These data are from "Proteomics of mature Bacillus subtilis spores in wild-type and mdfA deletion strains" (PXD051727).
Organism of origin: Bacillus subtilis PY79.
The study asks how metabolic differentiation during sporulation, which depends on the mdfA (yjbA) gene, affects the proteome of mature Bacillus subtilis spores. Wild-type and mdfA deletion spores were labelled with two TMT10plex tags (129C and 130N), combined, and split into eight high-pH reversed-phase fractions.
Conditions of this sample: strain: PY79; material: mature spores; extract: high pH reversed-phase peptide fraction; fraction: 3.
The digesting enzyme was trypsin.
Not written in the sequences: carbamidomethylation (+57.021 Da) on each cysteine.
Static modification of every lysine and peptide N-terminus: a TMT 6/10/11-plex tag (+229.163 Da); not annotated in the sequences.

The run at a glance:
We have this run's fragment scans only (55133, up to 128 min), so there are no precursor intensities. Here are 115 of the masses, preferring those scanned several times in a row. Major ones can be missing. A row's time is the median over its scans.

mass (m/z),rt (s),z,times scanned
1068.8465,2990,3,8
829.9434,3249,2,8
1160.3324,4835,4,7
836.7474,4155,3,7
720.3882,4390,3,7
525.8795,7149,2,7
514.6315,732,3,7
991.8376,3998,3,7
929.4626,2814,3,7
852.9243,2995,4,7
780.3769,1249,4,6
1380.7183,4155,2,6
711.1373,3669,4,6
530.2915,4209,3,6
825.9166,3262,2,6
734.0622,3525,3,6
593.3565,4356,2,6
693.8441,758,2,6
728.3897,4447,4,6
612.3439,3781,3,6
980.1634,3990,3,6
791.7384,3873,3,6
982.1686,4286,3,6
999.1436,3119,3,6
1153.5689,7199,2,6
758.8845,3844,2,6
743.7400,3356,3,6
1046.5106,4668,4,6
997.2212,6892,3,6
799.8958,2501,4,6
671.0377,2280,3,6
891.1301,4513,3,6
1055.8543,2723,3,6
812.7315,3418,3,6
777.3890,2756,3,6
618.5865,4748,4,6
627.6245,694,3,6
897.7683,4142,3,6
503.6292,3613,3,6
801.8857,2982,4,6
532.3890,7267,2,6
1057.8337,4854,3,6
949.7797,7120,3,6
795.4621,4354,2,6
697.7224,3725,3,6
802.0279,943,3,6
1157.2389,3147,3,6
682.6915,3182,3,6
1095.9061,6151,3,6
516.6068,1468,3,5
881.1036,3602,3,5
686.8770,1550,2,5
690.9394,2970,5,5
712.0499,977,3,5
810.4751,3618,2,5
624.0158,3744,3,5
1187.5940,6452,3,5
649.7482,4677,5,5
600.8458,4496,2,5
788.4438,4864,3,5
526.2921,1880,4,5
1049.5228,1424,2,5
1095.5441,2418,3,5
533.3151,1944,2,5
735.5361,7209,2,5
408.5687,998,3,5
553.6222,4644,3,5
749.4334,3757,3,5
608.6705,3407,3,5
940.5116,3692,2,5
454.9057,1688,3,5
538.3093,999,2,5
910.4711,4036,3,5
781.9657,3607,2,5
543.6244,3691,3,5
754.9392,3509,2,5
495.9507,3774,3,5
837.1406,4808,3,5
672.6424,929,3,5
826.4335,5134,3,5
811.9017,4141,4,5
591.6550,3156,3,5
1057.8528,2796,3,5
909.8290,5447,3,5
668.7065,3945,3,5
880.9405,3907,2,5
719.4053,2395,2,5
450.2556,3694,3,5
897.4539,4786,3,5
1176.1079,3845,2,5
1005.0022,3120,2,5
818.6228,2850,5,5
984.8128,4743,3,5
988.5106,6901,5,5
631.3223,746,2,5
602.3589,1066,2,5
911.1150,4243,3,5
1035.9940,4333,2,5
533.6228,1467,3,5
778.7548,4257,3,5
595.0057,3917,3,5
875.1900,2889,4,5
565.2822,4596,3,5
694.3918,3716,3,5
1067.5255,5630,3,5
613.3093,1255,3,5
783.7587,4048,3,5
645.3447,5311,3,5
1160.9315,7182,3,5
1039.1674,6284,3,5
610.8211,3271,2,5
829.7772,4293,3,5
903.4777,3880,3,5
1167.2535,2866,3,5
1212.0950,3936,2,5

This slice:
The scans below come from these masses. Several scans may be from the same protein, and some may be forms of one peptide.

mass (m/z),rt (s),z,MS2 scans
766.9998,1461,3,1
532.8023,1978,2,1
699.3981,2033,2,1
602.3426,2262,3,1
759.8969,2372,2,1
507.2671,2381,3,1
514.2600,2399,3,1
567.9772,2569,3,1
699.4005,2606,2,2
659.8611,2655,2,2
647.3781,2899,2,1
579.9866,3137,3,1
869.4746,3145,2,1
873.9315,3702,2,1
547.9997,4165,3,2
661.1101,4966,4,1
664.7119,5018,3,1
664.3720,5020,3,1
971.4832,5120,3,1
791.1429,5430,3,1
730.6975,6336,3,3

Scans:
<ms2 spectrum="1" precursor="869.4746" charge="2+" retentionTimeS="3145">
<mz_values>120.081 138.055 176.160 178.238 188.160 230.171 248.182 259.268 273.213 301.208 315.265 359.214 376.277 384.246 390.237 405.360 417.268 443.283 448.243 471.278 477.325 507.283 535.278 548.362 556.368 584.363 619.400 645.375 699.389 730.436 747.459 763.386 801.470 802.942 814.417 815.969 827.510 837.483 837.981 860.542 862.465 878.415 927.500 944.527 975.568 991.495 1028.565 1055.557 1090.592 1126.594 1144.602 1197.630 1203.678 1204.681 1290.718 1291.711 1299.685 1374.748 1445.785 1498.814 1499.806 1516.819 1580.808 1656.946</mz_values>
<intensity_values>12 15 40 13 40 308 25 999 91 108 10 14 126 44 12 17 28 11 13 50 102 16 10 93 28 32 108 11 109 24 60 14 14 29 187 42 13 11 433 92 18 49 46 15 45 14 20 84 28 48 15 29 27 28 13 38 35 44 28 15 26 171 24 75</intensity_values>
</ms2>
Ion assignments:
ion	m/z
y1	376.277
y2	477.325
y3	548.362
y4	619.400
y5	747.459
y6	860.542
y7	975.568
y8	1090.592
y9	1203.678
y10	1290.718
b1	301.208
b2	448.243
b3	535.278
b5	763.386
b6	878.415
b7	991.495
y5-NH3	730.436
b2-CH4SO	384.246
b3-CH4SO	471.278
b4-CH4SO	584.363
b5-CH4SO	699.389
b6-CH4SO	814.417
b7-CH4SO	927.500
b8-CH4SO	1055.557
b9-CH4SO	1126.594
b10-CH4SO	1197.630
a1	273.213
a3	507.283
precursor-CH4SO^2+	837.483
cleaved tag	230.171
y9 isotope	1204.681
Hits:
#1 AM(ox)SLDDLQAATK: very strong
Source protein: Cell shape determination protein RodZ (rodZ, A0A8I1WHD9)

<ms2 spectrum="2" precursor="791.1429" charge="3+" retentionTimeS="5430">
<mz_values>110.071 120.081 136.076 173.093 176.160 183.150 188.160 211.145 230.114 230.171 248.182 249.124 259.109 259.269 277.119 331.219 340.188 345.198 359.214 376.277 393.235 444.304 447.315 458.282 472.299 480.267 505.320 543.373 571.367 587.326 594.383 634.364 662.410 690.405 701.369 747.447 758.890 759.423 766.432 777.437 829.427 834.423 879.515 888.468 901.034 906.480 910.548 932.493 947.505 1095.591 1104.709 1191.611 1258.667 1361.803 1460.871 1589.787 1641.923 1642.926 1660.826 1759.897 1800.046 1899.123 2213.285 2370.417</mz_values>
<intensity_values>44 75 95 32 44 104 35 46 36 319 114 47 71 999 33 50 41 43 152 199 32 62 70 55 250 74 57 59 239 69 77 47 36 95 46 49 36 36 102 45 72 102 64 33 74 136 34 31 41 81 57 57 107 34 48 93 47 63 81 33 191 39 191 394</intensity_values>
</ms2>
Ion assignments:
ion	m/z
y1	376.277
y2	505.320
y3	634.364
y4	747.447
y5	1104.709
y7	1361.803
y8	1460.871
y11	1800.046
y12	1899.123
b1	359.214
b2	472.299
b3	571.367
b6	910.548
a1	331.219
a2	444.304
a3	543.373
precursor	2370.417
int(PIE)	340.188
cleaved tag	230.171
Hits:
#1 ELVPIEVQEKLEEK picked at isotope +1: very strong
Source protein: UPF0754 membrane protein YheB (yheB, O07543)

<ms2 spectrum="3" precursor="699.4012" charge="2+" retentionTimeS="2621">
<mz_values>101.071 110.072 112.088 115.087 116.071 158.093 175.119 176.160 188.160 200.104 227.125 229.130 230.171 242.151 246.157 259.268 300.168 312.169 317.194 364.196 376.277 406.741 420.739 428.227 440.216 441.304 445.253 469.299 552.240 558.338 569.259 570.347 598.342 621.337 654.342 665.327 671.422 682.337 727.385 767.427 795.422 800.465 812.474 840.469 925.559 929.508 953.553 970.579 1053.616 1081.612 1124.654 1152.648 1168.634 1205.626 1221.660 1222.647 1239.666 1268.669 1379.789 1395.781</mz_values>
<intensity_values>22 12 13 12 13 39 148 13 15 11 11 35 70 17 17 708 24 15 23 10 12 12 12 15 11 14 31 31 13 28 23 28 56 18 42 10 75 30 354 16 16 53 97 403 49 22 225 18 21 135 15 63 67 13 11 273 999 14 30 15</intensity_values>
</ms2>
Ion assignments: no assignments
Hits: not identified

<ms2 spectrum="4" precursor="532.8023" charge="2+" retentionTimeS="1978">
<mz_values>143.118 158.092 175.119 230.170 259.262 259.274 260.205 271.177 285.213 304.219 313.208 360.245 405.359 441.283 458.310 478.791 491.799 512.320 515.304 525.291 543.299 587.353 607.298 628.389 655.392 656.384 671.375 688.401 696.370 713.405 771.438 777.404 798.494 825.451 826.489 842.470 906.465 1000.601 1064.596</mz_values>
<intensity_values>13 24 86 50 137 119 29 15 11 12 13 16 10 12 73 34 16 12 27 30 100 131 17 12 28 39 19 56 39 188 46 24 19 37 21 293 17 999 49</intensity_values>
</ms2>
Ion assignments:
ion	m/z
y1	175.119
y4	458.310
y5	587.353
y6	688.401
b3	607.298
b5	777.404
y1-NH3	158.092
y2-NH3	271.177
y4-NH3	441.283
y6-NH3	671.375
b3-CH4SO	543.299
b4-CH4SO	656.384
b5-CH4SO	713.405
b6-CH4SO	826.489
precursor	1064.596
cleaved tag	230.170
Hits:
#1 M(ox)TELGIR: very strong
Source protein: Cell shape determination protein RodZ (rodZ, A0A8I1WHD9)

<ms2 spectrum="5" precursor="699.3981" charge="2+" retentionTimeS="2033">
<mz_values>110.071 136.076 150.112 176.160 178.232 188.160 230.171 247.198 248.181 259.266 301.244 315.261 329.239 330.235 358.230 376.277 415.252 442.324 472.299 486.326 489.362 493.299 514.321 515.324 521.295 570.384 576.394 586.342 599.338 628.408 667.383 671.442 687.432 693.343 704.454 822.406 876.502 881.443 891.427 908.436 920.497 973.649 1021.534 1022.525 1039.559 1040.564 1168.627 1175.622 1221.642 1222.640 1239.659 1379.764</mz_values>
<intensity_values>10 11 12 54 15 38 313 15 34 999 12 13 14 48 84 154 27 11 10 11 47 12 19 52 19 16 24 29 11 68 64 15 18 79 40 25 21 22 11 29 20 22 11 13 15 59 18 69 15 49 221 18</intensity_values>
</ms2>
Ion assignments:
ion	m/z
y1	376.277
y2	489.362
y3	576.394
y4	704.454
y6	876.502
y7	1039.559
b1	358.230
b2	521.295
b4	693.343
b6	908.436
y4-NH3	687.432
a1	330.235
a2	493.299
immonium Y	136.076
cleaved tag	230.171
y7 isotope	1040.564
Hits:
#1 QYGDQSLK picked at isotope +1: very strong
Source protein: UPF0754 membrane protein YheB (yheB, O07543)

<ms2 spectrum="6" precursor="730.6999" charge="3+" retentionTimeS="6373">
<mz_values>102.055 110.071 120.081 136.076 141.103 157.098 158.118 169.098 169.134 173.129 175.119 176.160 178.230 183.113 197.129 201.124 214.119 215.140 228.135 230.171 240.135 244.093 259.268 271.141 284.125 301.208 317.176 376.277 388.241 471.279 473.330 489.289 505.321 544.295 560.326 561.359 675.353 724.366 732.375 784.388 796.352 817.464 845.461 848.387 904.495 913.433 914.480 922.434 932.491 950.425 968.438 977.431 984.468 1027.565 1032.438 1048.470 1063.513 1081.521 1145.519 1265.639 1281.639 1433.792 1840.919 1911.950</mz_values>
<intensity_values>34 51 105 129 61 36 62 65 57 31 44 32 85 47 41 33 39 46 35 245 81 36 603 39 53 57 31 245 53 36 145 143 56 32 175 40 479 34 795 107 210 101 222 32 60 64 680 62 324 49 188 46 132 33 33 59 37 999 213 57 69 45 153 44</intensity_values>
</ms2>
Ion assignments:
ion	m/z
y7	848.387
y8	977.431
y9	1048.470
y10	1145.519
b1	301.208
b2	388.241
b3	489.289
b4	560.326
b5	675.353
b6	732.375
b7	845.461
b8	932.491
b16	1840.919
b17	1911.950
y2-CH4SO	215.140
y7-CH4SO	784.388
y8-CH4SO	913.433
y9-CH4SO	984.468
y10-CH4SO	1081.521
y12-CH4SO	1281.639
b3-H2O	471.279
b8-H2O	914.480
b9-H2O	1027.565
a7	817.464
a8	904.495
int(PA-CO)	141.103
int(PA)	169.098
int(LS-CO)	173.129
int(LS-H2O)	183.113
int(LS)	201.124
int(ADG)	244.093
immonium E	102.055
immonium F	120.081
cleaved tag	230.171
Hits:
#1 ASTADGLSIPAETFLDAM(ox)L with a sodium ion in place of a proton (+21.982 Da) (unlocalised): strong
Source protein: Uncharacterized protein YjaZ (yjaZ, O31596)

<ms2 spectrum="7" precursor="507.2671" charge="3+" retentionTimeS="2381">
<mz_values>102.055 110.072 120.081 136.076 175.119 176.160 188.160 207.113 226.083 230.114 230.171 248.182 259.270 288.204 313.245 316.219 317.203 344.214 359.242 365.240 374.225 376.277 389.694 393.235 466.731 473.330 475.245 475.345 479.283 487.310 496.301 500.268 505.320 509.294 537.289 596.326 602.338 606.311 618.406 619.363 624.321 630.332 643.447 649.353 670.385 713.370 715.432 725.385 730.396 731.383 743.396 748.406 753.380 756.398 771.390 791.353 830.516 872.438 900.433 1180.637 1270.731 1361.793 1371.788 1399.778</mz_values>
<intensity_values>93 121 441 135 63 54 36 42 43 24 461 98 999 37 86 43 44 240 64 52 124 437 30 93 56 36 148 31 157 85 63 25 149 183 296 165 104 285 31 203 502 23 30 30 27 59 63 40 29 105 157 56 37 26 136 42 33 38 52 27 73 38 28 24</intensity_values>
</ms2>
Ion assignments:
ion	m/z
y1	376.277
y2	505.320
y3	619.363
y4	748.406
b1	317.203
b2	374.225
b3	537.289
b4	624.321
b5	771.390
b6	900.433
y2-H2O	487.310
y3-NH3	602.338
y4-H2O	730.396
y4-NH3	731.383
b4-H2O	606.311
b5-H2O	753.380
a3	509.294
a4	596.326
a5	743.396
a6	872.438
immonium E	102.055
immonium F	120.081
immonium Y	136.076
cleaved tag	230.171
Hits:
#1 SGYSFENEK picked at isotope +1: very strong
Source protein: Uncharacterized protein YusG (yusG, O32173)

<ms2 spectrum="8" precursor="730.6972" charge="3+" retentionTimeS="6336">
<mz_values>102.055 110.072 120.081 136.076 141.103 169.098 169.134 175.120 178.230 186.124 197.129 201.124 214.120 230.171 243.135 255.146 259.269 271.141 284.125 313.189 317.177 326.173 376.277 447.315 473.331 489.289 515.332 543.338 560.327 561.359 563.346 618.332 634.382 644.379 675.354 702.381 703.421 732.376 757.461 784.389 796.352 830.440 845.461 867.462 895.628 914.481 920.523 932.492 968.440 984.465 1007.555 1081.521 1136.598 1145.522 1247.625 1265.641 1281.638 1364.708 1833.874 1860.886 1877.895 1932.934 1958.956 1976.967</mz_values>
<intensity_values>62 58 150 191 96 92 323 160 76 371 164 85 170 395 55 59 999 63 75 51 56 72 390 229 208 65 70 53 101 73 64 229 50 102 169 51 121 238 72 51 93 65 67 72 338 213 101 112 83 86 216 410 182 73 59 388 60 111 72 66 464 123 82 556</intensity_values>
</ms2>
Ion assignments:
ion	m/z
y10	1145.522
b3	489.289
b4	560.327
b5	675.354
b6	732.376
b7	845.461
b8	932.492
y9-CH4SO	984.465
y10-CH4SO	1081.521
y12-CH4SO	1281.638
b8-H2O	914.481
immonium F	120.081
cleaved tag	230.171
Hits:
#1 ASTADGLSIPAETFLDAM(ox)L with a sodium ion in place of a proton (+21.982 Da) (unlocalised): weak
Source protein: Uncharacterized protein YjaZ (yjaZ, O31596), if the peptide is right

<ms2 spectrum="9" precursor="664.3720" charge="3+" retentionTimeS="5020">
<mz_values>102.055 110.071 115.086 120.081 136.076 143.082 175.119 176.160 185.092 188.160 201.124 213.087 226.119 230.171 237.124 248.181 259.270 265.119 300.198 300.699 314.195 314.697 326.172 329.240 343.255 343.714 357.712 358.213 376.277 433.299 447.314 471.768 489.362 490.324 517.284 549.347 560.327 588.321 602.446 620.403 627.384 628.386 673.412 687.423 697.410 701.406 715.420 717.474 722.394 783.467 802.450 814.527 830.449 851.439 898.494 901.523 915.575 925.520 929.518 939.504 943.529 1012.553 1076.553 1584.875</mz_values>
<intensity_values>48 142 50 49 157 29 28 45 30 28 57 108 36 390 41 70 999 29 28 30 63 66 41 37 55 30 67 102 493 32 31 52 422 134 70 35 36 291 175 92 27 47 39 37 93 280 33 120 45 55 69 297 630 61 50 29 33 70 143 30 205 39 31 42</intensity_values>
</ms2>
Ion assignments:
ion	m/z
y1	376.277
y2	489.362
y3	602.446
y4	717.474
y5	814.527
y6	915.575
b3	517.284
b4	588.321
b5	701.406
b6	830.449
b7	929.518
b8	1076.553
b8-CH4SO	1012.553
a4	560.327
a5	673.412
a6	802.450
a7	901.523
int(PD-CO)	185.092
int(PD)	213.087
int(PDI)	326.172
immonium E	102.055
cleaved tag	230.171
Hits:
#1 EGTALEVM(ox)TPDILK: strong
Source protein: Iron(3+)-hydroxamate import ATP-binding protein FhuC (fhuC, P49938)

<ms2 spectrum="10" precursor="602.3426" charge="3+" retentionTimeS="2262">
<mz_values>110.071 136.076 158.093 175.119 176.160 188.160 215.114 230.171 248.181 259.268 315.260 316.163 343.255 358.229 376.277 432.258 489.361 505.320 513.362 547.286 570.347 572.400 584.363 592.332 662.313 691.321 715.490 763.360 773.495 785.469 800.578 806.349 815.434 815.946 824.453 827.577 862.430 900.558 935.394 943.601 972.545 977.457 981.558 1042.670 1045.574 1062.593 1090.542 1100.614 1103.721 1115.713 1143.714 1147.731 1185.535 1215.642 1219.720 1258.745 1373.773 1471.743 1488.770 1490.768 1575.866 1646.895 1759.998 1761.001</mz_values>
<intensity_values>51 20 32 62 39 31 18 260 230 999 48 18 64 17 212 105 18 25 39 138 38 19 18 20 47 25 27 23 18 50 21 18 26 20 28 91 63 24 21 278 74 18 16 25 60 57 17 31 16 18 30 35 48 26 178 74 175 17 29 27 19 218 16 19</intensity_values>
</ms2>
Ion assignments:
ion	m/z
y1	175.119
y4	432.258
y5	547.286
y6	662.313
y7	763.360
y8	862.430
y9	977.457
y10	1090.542
b1	358.229
b2	715.490
b4	943.601
b5	1042.670
b6	1143.714
b7	1258.745
b8	1373.773
y1-NH3	158.093
y2-NH3	215.114
y3-NH3	316.163
a3	800.578
cleaved tag	230.171
Hits:
#1 QKLDVTN(deam)DVTGR: very strong
Source protein: Uncharacterized protein YusG (yusG, O32173)

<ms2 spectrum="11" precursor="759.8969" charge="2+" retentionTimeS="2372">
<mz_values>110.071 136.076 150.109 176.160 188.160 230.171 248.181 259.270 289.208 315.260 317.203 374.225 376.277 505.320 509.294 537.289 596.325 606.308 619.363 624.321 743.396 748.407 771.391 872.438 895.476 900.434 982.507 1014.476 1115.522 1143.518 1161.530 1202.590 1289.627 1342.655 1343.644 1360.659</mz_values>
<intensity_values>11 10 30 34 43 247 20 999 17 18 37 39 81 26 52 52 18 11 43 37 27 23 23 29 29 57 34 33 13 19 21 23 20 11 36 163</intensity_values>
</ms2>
Ion assignments:
ion	m/z
y1	376.277
y2	505.320
y3	619.363
y4	748.407
y5	895.476
y6	982.507
y8	1202.590
b1	317.203
b2	374.225
b3	537.289
b4	624.321
b5	771.391
b6	900.434
b7	1014.476
b8	1143.518
b4-H2O	606.308
a1	289.208
a3	509.294
a4	596.325
a5	743.396
a6	872.438
a8	1115.522
immonium Y	136.076
cleaved tag	230.171
Hits:
#1 SGYSFENEK: very strong
Source protein: Uncharacterized protein YusG (yusG, O32173)

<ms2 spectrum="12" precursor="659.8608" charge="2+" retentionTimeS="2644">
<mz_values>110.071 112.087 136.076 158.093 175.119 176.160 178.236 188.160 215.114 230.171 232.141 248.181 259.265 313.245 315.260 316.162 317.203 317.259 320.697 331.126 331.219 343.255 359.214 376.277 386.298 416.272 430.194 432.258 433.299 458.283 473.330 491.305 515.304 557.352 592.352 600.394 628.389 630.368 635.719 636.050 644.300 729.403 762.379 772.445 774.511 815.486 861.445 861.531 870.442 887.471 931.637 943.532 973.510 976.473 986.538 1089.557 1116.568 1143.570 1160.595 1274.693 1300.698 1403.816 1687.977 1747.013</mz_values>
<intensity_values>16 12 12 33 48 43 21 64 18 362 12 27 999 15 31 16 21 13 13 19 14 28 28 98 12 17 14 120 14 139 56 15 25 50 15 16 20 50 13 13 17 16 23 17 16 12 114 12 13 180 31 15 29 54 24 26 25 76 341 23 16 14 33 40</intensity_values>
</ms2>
Compared with scan 10, this peptide measures about 486.30 Da lighter. The peaks in common include that scan's y1 and y4. Moved by the same mass: scan 10's b7 to 772.445 (b5 here), b8 to 887.471 (b6 here).
Ion assignments:
ion	m/z
y1	175.119
y2	232.141
y4	432.258
y7	762.379
y8	861.445
y9	976.473
b1	343.255
b2	458.283
b3	557.352
b5	772.445
b6	887.471
b7	986.538
y1-NH3	158.093
y2-NH3	215.114
y3-NH3	316.162
y6-NH3	644.300
b6-NH3	870.442
a1	315.260
int(TND)	331.126
int(DVTN)	430.194
immonium R-NH3	112.087
cleaved tag	230.171
Hits:
#1 LDVTNDVTGR: very strong
Source protein: Uncharacterized protein YusG (yusG, O32173)

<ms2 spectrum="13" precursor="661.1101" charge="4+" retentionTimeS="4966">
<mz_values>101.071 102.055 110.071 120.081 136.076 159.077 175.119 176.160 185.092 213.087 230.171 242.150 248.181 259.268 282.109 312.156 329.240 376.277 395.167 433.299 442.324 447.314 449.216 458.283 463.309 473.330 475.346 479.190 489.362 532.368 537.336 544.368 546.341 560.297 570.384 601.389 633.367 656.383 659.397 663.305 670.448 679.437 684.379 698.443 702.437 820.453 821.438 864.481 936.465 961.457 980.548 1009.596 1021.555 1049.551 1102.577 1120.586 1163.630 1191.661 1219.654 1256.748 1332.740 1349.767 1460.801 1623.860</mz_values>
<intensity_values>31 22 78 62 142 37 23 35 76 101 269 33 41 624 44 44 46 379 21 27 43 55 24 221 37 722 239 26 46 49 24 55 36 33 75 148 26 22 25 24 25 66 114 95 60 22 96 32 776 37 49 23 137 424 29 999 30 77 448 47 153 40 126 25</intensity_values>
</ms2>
Ion assignments:
ion	m/z
y1	376.277
y2	473.330
y3	544.368
y4	601.389
y5	702.437
b2	458.283
b4	684.379
b5	821.438
b6	936.465
b7	1049.551
b8	1120.586
b9	1219.654
b10	1332.740
b11	1460.801
b12	1623.860
y10-H2O	1163.630
b8-H2O	1102.577
a4	656.383
a7	1021.555
a9	1191.661
int(TG)	159.077
int(DP-CO)	185.092
int(DP)	213.087
int(LQ)	242.150
int(DPEH)	479.190
immonium Q	101.071
immonium E	102.055
immonium H	110.071
immonium Y	136.076
cleaved tag	230.171
Hits:
#1 IDPEHDIAVLQYTGGTTGAPK: very strong
Source protein: Long-chain-fatty-acid--CoA ligase (lcfA, P94547)

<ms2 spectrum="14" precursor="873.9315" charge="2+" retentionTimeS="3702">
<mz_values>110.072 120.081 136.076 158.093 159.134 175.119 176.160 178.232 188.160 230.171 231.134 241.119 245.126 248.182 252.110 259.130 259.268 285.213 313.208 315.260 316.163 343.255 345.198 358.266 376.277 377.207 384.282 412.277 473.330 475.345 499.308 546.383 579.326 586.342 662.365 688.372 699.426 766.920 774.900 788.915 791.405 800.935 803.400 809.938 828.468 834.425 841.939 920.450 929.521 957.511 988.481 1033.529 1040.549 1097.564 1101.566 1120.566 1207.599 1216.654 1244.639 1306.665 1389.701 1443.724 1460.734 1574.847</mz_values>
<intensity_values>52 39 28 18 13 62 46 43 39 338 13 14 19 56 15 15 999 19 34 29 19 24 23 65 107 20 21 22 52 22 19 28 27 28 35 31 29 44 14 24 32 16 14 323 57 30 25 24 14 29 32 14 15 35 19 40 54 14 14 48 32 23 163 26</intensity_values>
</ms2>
Ion assignments:
ion	m/z
y1	175.119
y5	579.326
b1	377.207
y1-NH3	158.093
y2-NH3	245.126
y6-CH4SO	662.365
y7-CH4SO	791.405
y8-CH4SO	920.450
y9-CH4SO	1033.529
y10-CH4SO	1120.566
y11-CH4SO	1207.599
y12-CH4SO	1306.665
b2-CH4SO	412.277
b3-CH4SO	499.308
b4-CH4SO	586.342
b5-CH4SO	699.426
b6-CH4SO	828.468
b7-CH4SO	957.511
precursor-CH4SO^2+	841.939
immonium F	120.081
cleaved tag	230.171
Hits:
#1 M(ox)VSSLEEM(ox)GFLSR: very weak
Source protein: HTH-type transcriptional regulator KipR (kipR, P42968), if the peptide is right

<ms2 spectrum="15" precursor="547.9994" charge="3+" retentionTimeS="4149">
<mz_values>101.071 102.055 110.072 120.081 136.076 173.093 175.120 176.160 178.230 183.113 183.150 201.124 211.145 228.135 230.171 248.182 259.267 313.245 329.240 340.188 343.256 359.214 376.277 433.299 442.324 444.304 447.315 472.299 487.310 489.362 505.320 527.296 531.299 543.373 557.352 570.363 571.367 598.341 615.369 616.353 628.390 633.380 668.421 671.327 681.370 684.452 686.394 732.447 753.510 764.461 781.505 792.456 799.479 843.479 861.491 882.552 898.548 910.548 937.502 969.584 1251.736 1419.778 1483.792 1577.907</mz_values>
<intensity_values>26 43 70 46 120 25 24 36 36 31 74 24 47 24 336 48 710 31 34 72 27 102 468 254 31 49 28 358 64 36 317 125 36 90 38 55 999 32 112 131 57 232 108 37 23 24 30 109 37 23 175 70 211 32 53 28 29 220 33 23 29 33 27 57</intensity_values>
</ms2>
Ion assignments:
ion	m/z
y1	376.277
y2	505.320
y3	633.380
y4	732.447
y5	861.491
b1	359.214
b2	472.299
b3	571.367
b4	668.421
b5	781.505
b6	910.548
y2-H2O	487.310
y3-H2O	615.369
y3-NH3	616.353
y5-H2O	843.479
a2	444.304
a3	543.373
a5	753.510
a6	882.552
int(PI-CO)	183.150
int(PI)	211.145
int(VQ)	228.135
int(PIE)	340.188
immonium Q	101.071
immonium E	102.055
cleaved tag	230.171
Hits:
#1 ELVPIEVQEK: very strong
Source protein: UPF0754 membrane protein YheB (yheB, O07543)

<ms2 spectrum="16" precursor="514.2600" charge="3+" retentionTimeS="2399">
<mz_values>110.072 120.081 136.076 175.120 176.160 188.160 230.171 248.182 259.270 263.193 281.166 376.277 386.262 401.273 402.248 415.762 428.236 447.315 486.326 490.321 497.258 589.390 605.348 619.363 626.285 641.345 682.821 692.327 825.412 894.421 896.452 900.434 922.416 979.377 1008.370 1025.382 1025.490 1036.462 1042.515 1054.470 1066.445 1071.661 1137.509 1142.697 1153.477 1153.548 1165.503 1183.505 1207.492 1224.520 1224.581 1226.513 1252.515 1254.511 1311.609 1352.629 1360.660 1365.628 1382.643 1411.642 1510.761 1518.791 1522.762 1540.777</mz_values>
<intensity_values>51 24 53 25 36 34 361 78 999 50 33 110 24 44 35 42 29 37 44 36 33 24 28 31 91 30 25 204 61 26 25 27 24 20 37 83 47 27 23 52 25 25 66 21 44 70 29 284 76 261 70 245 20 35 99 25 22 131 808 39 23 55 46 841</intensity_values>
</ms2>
Ion assignments: no assignments
Hits: not identified

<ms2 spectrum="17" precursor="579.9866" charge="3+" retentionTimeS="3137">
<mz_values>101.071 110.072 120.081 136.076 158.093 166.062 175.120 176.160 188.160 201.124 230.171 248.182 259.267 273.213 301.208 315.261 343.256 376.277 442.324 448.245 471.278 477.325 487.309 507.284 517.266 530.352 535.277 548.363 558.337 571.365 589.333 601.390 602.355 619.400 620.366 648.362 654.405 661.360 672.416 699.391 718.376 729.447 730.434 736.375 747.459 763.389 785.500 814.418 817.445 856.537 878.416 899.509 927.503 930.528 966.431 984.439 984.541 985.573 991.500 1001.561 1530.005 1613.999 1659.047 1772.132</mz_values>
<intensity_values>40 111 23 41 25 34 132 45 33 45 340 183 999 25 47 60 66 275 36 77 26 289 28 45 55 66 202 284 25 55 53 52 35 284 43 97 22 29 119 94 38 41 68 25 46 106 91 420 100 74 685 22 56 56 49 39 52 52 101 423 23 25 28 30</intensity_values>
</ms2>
Same neutral mass as scan 1, at another charge and at about the same time. The peaks in common include scan 1's b5, b6, b7, y1, y2, y3, y4 and y5.
Ion assignments:
ion	m/z
y1	376.277
y2	477.325
y3	548.363
y4	619.400
y5	747.459
b1	301.208
b2	448.245
b3	535.277
b4	648.362
b5	763.389
b6	878.416
b7	991.500
y3-H2O	530.352
y4-H2O	601.390
y5-H2O	729.447
y5-NH3	730.434
b3-CH4SO	471.278
b3-H2O	517.266
b5-CH4SO	699.391
b6-CH4SO	814.418
b7-CH4SO	927.503
a1	273.213
a3	507.284
a4	620.366
immonium Q	101.071
cleaved tag	230.171
Hits:
#1 AM(ox)SLDDLQAATK: very strong
Source protein: Cell shape determination protein RodZ (rodZ, A0A8I1WHD9)
Apparently also in the isolation window: LVETLAER [z=2] - y1 175.120, b2 442.324, b3 571.365, y5 589.333, b4 672.416, y6 718.376, b5 785.500, y7 817.445, b6 856.537

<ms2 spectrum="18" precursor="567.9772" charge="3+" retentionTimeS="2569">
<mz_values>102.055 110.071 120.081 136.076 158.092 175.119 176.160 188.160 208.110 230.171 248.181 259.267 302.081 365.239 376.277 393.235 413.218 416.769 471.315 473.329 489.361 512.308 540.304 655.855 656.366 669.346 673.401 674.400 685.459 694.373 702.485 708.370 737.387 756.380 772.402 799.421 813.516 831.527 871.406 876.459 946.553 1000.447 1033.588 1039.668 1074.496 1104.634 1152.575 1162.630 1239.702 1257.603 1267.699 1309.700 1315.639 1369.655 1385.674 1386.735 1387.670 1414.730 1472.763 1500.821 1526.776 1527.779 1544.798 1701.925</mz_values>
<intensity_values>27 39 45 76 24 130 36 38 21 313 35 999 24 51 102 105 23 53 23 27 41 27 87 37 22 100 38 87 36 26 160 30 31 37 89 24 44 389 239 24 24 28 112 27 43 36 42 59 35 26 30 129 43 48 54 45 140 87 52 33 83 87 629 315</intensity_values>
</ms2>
Ion assignments:
ion	m/z
y1	175.119
y4	702.485
y5	831.527
y6	946.553
y7	1033.588
y8	1162.630
y9	1309.700
b1	393.235
b2	540.304
b3	669.346
b4	756.380
b5	871.406
b6	1000.447
b8	1414.730
y1-NH3	158.092
y4-NH3	685.459
y5-H2O	813.516
a1	365.239
a2	512.308
a8	1386.735
precursor	1701.925
immonium E	102.055
immonium F	120.081
immonium Y	136.076
cleaved tag	230.171
Hits:
#1 YFESDEGKIR: very strong
Source protein: UPF0754 membrane protein YheB (yheB, O07543)

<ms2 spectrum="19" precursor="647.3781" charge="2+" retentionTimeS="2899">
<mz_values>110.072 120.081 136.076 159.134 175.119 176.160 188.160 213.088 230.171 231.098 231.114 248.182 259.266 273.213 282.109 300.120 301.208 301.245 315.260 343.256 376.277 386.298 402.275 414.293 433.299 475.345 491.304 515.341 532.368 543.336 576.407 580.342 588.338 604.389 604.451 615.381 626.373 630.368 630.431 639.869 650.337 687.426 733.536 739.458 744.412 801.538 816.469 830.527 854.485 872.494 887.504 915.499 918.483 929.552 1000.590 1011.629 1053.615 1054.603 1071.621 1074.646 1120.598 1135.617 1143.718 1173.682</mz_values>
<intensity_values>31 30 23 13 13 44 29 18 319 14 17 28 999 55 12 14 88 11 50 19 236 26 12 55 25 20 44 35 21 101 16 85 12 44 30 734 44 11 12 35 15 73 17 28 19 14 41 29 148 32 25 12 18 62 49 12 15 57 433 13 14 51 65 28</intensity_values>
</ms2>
Ion assignments:
ion	m/z
y1	376.277
y2	491.304
y3	604.389
b1	301.208
b2	414.293
b3	543.336
b6	918.483
y4-CH4SO	687.426
y5-CH4SO	816.469
y6-CH4SO	929.552
b4-CH4SO	626.373
b5-CH4SO	739.458
b6-CH4SO	854.485
a1	273.213
a2	386.298
a3	515.341
precursor-CH4SO^2+	615.381
cleaved tag	230.171
Hits:
#1 ALEM(ox)LDK: strong
Source protein: TPR repeat-containing protein YrrB (yrrB, O34452)

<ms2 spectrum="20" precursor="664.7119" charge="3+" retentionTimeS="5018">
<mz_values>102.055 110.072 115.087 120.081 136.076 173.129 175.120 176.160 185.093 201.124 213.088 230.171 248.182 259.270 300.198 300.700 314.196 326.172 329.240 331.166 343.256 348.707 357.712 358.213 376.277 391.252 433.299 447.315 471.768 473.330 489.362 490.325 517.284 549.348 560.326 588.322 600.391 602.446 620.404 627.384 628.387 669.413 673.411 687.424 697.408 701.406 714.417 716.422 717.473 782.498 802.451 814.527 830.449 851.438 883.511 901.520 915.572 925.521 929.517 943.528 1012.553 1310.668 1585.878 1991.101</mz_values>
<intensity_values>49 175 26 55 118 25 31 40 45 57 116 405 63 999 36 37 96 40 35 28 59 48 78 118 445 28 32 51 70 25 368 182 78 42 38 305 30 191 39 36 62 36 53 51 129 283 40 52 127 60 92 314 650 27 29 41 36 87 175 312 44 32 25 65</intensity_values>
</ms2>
Ion assignments:
ion	m/z
y1	376.277
y2	489.362
y3	602.446
y4	717.473
y5	814.527
y6	915.572
b3	517.284
b4	588.322
b5	701.406
b6	830.449
b7	929.517
b8-CH4SO	1012.553
a4	560.326
a5	673.411
a6	802.451
a7	901.520
int(PDI)	326.172
immonium E	102.055
cleaved tag	230.171
Hits:
#1 EGTALEVM(ox)TPDILK picked at isotope +1: very strong
Source protein: Iron(3+)-hydroxamate import ATP-binding protein FhuC (fhuC, P49938)

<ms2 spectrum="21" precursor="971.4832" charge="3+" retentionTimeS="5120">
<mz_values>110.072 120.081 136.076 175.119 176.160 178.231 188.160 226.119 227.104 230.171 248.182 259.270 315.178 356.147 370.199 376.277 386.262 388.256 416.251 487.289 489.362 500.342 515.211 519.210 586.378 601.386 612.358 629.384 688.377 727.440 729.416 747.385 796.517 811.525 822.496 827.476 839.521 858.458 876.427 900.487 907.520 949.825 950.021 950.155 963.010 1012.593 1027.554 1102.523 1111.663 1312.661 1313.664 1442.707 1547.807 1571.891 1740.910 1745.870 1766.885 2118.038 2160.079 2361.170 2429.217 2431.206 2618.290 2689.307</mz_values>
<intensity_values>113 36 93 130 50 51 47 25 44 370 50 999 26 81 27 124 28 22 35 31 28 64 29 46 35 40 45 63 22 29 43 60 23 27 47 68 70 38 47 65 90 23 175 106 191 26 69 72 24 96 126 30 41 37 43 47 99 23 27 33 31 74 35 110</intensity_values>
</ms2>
Ion assignments:
ion	m/z
y1	175.119
y7	688.377
y10	1027.554
b1	416.251
b2	487.289
b4	729.416
b5	858.458
b20-CH4SO	2429.217
a1	388.256
immonium Y	136.076
cleaved tag	230.171
Hits:
#1 WALEETGM(ox)AEYAERPIEALSGGQR picked at isotope +3: strong
Source protein: Iron(3+)-hydroxamate import ATP-binding protein FhuC (fhuC, P49938)

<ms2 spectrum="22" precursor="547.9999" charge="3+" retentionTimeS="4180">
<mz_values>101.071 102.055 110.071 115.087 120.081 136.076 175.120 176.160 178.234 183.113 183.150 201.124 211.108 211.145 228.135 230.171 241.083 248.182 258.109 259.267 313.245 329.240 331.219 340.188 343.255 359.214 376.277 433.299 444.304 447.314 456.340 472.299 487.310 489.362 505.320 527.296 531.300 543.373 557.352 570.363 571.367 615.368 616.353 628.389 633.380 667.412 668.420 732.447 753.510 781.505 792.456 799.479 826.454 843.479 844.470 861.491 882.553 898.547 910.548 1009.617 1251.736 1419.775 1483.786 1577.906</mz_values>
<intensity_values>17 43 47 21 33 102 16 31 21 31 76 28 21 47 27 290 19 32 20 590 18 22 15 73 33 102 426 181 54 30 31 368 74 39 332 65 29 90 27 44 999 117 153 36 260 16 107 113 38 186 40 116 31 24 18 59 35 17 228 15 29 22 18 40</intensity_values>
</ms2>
Same precursor as scan 15. The peaks in common include scan 15's b4, b5, b6, y1, y2, y3, y4 and y5.
Ion assignments:
ion	m/z
y1	376.277
y2	505.320
y3	633.380
y4	732.447
y5	861.491
b1	359.214
b2	472.299
b3	571.367
b4	668.420
b5	781.505
b6	910.548
b7	1009.617
y2-H2O	487.310
y3-H2O	615.368
y3-NH3	616.353
y5-H2O	843.479
y5-NH3	844.470
a1	331.219
a2	444.304
a3	543.373
a5	753.510
a6	882.553
int(PI-CO)	183.150
int(PI)	211.145
int(VQ)	228.135
int(QE)	258.109
int(PIE)	340.188
immonium Q	101.071
immonium E	102.055
cleaved tag	230.171
Hits:
#1 ELVPIEVQEK: very strong
Source protein: UPF0754 membrane protein YheB (yheB, O07543)

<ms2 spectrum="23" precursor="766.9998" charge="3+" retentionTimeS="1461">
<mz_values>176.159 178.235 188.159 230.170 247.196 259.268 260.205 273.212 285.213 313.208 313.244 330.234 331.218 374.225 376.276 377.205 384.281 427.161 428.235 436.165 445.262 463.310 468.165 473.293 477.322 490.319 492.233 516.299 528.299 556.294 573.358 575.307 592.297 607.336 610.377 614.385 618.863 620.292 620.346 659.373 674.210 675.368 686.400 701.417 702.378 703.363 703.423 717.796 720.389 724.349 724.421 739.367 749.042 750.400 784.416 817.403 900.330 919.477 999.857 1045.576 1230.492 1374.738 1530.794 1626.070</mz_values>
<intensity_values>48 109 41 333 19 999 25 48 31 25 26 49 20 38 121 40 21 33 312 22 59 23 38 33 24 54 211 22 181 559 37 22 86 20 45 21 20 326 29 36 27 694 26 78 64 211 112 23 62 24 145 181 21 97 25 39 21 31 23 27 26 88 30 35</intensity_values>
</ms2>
Ion assignments: no assignments
Hits: not identified

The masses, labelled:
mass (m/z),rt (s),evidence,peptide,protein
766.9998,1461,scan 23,unknown,-
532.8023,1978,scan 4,M(ox)TELGIR,rodZ
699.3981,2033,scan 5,QYGDQSLK picked at isotope +1,yheB
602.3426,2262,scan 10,QKLDVTN(deam)DVTGR,yusG
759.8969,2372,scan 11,SGYSFENEK,yusG
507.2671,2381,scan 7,SGYSFENEK picked at isotope +1,yusG
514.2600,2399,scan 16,unknown,-
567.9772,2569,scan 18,YFESDEGKIR,yheB
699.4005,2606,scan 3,unknown,-
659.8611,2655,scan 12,LDVTNDVTGR,yusG
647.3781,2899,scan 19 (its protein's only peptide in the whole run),ALEM(ox)LDK,yrrB (rests on one peptide)
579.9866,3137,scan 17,AM(ox)SLDDLQAATK,rodZ
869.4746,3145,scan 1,AM(ox)SLDDLQAATK,rodZ
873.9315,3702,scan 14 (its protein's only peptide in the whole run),M(ox)VSSLEEM(ox)GFLSR (only a guess),"kipR, if the peptide is right (rests on one peptide)"
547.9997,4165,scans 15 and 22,ELVPIEVQEK,yheB
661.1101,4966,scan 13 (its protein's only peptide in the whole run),IDPEHDIAVLQYTGGTTGAPK,lcfA (rests on one peptide)
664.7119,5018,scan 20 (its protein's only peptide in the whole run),EGTALEVM(ox)TPDILK picked at isotope +1,fhuC (rests on one peptide)
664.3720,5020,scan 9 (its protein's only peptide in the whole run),EGTALEVM(ox)TPDILK,fhuC (rests on one peptide)
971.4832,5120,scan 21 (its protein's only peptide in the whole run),WALEETGM(ox)AEYAERPIEALSGGQR picked at isotope +3,fhuC (rests on one peptide)
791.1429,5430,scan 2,ELVPIEVQEKLEEK picked at isotope +1,yheB
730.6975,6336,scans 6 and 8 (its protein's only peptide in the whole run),"ASTADGLSIPAETFLDAM(ox)L and a sodium ion in place of a proton (+21.982 Da), position not fixed by the fragments",yjaZ (rests on one peptide)

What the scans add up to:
- Scans 1, 4 and 17: 2 peptides of Cell shape determination protein RodZ (rodZ, A0A8I1WHD9). These scans cover residues 1-7 and 16-27 of its 304 residues.
- Scans 2, 5, 15, 18 and 22: 4 peptides of UPF0754 membrane protein YheB (yheB, O07543). These scans cover residues 140-161 and 176-185 of its 377 residues.
- Scans 7, 10, 11 and 12: 3 peptides of Uncharacterized protein YusG (yusG, O32173). These scans cover residues 6-17 and 45-53 of its 78 residues.
- Scans 9, 20 and 21: 2 peptides of Iron(3+)-hydroxamate import ATP-binding protein FhuC (fhuC, P49938). These scans cover residues 122-145 and 221-234 of its 269 residues.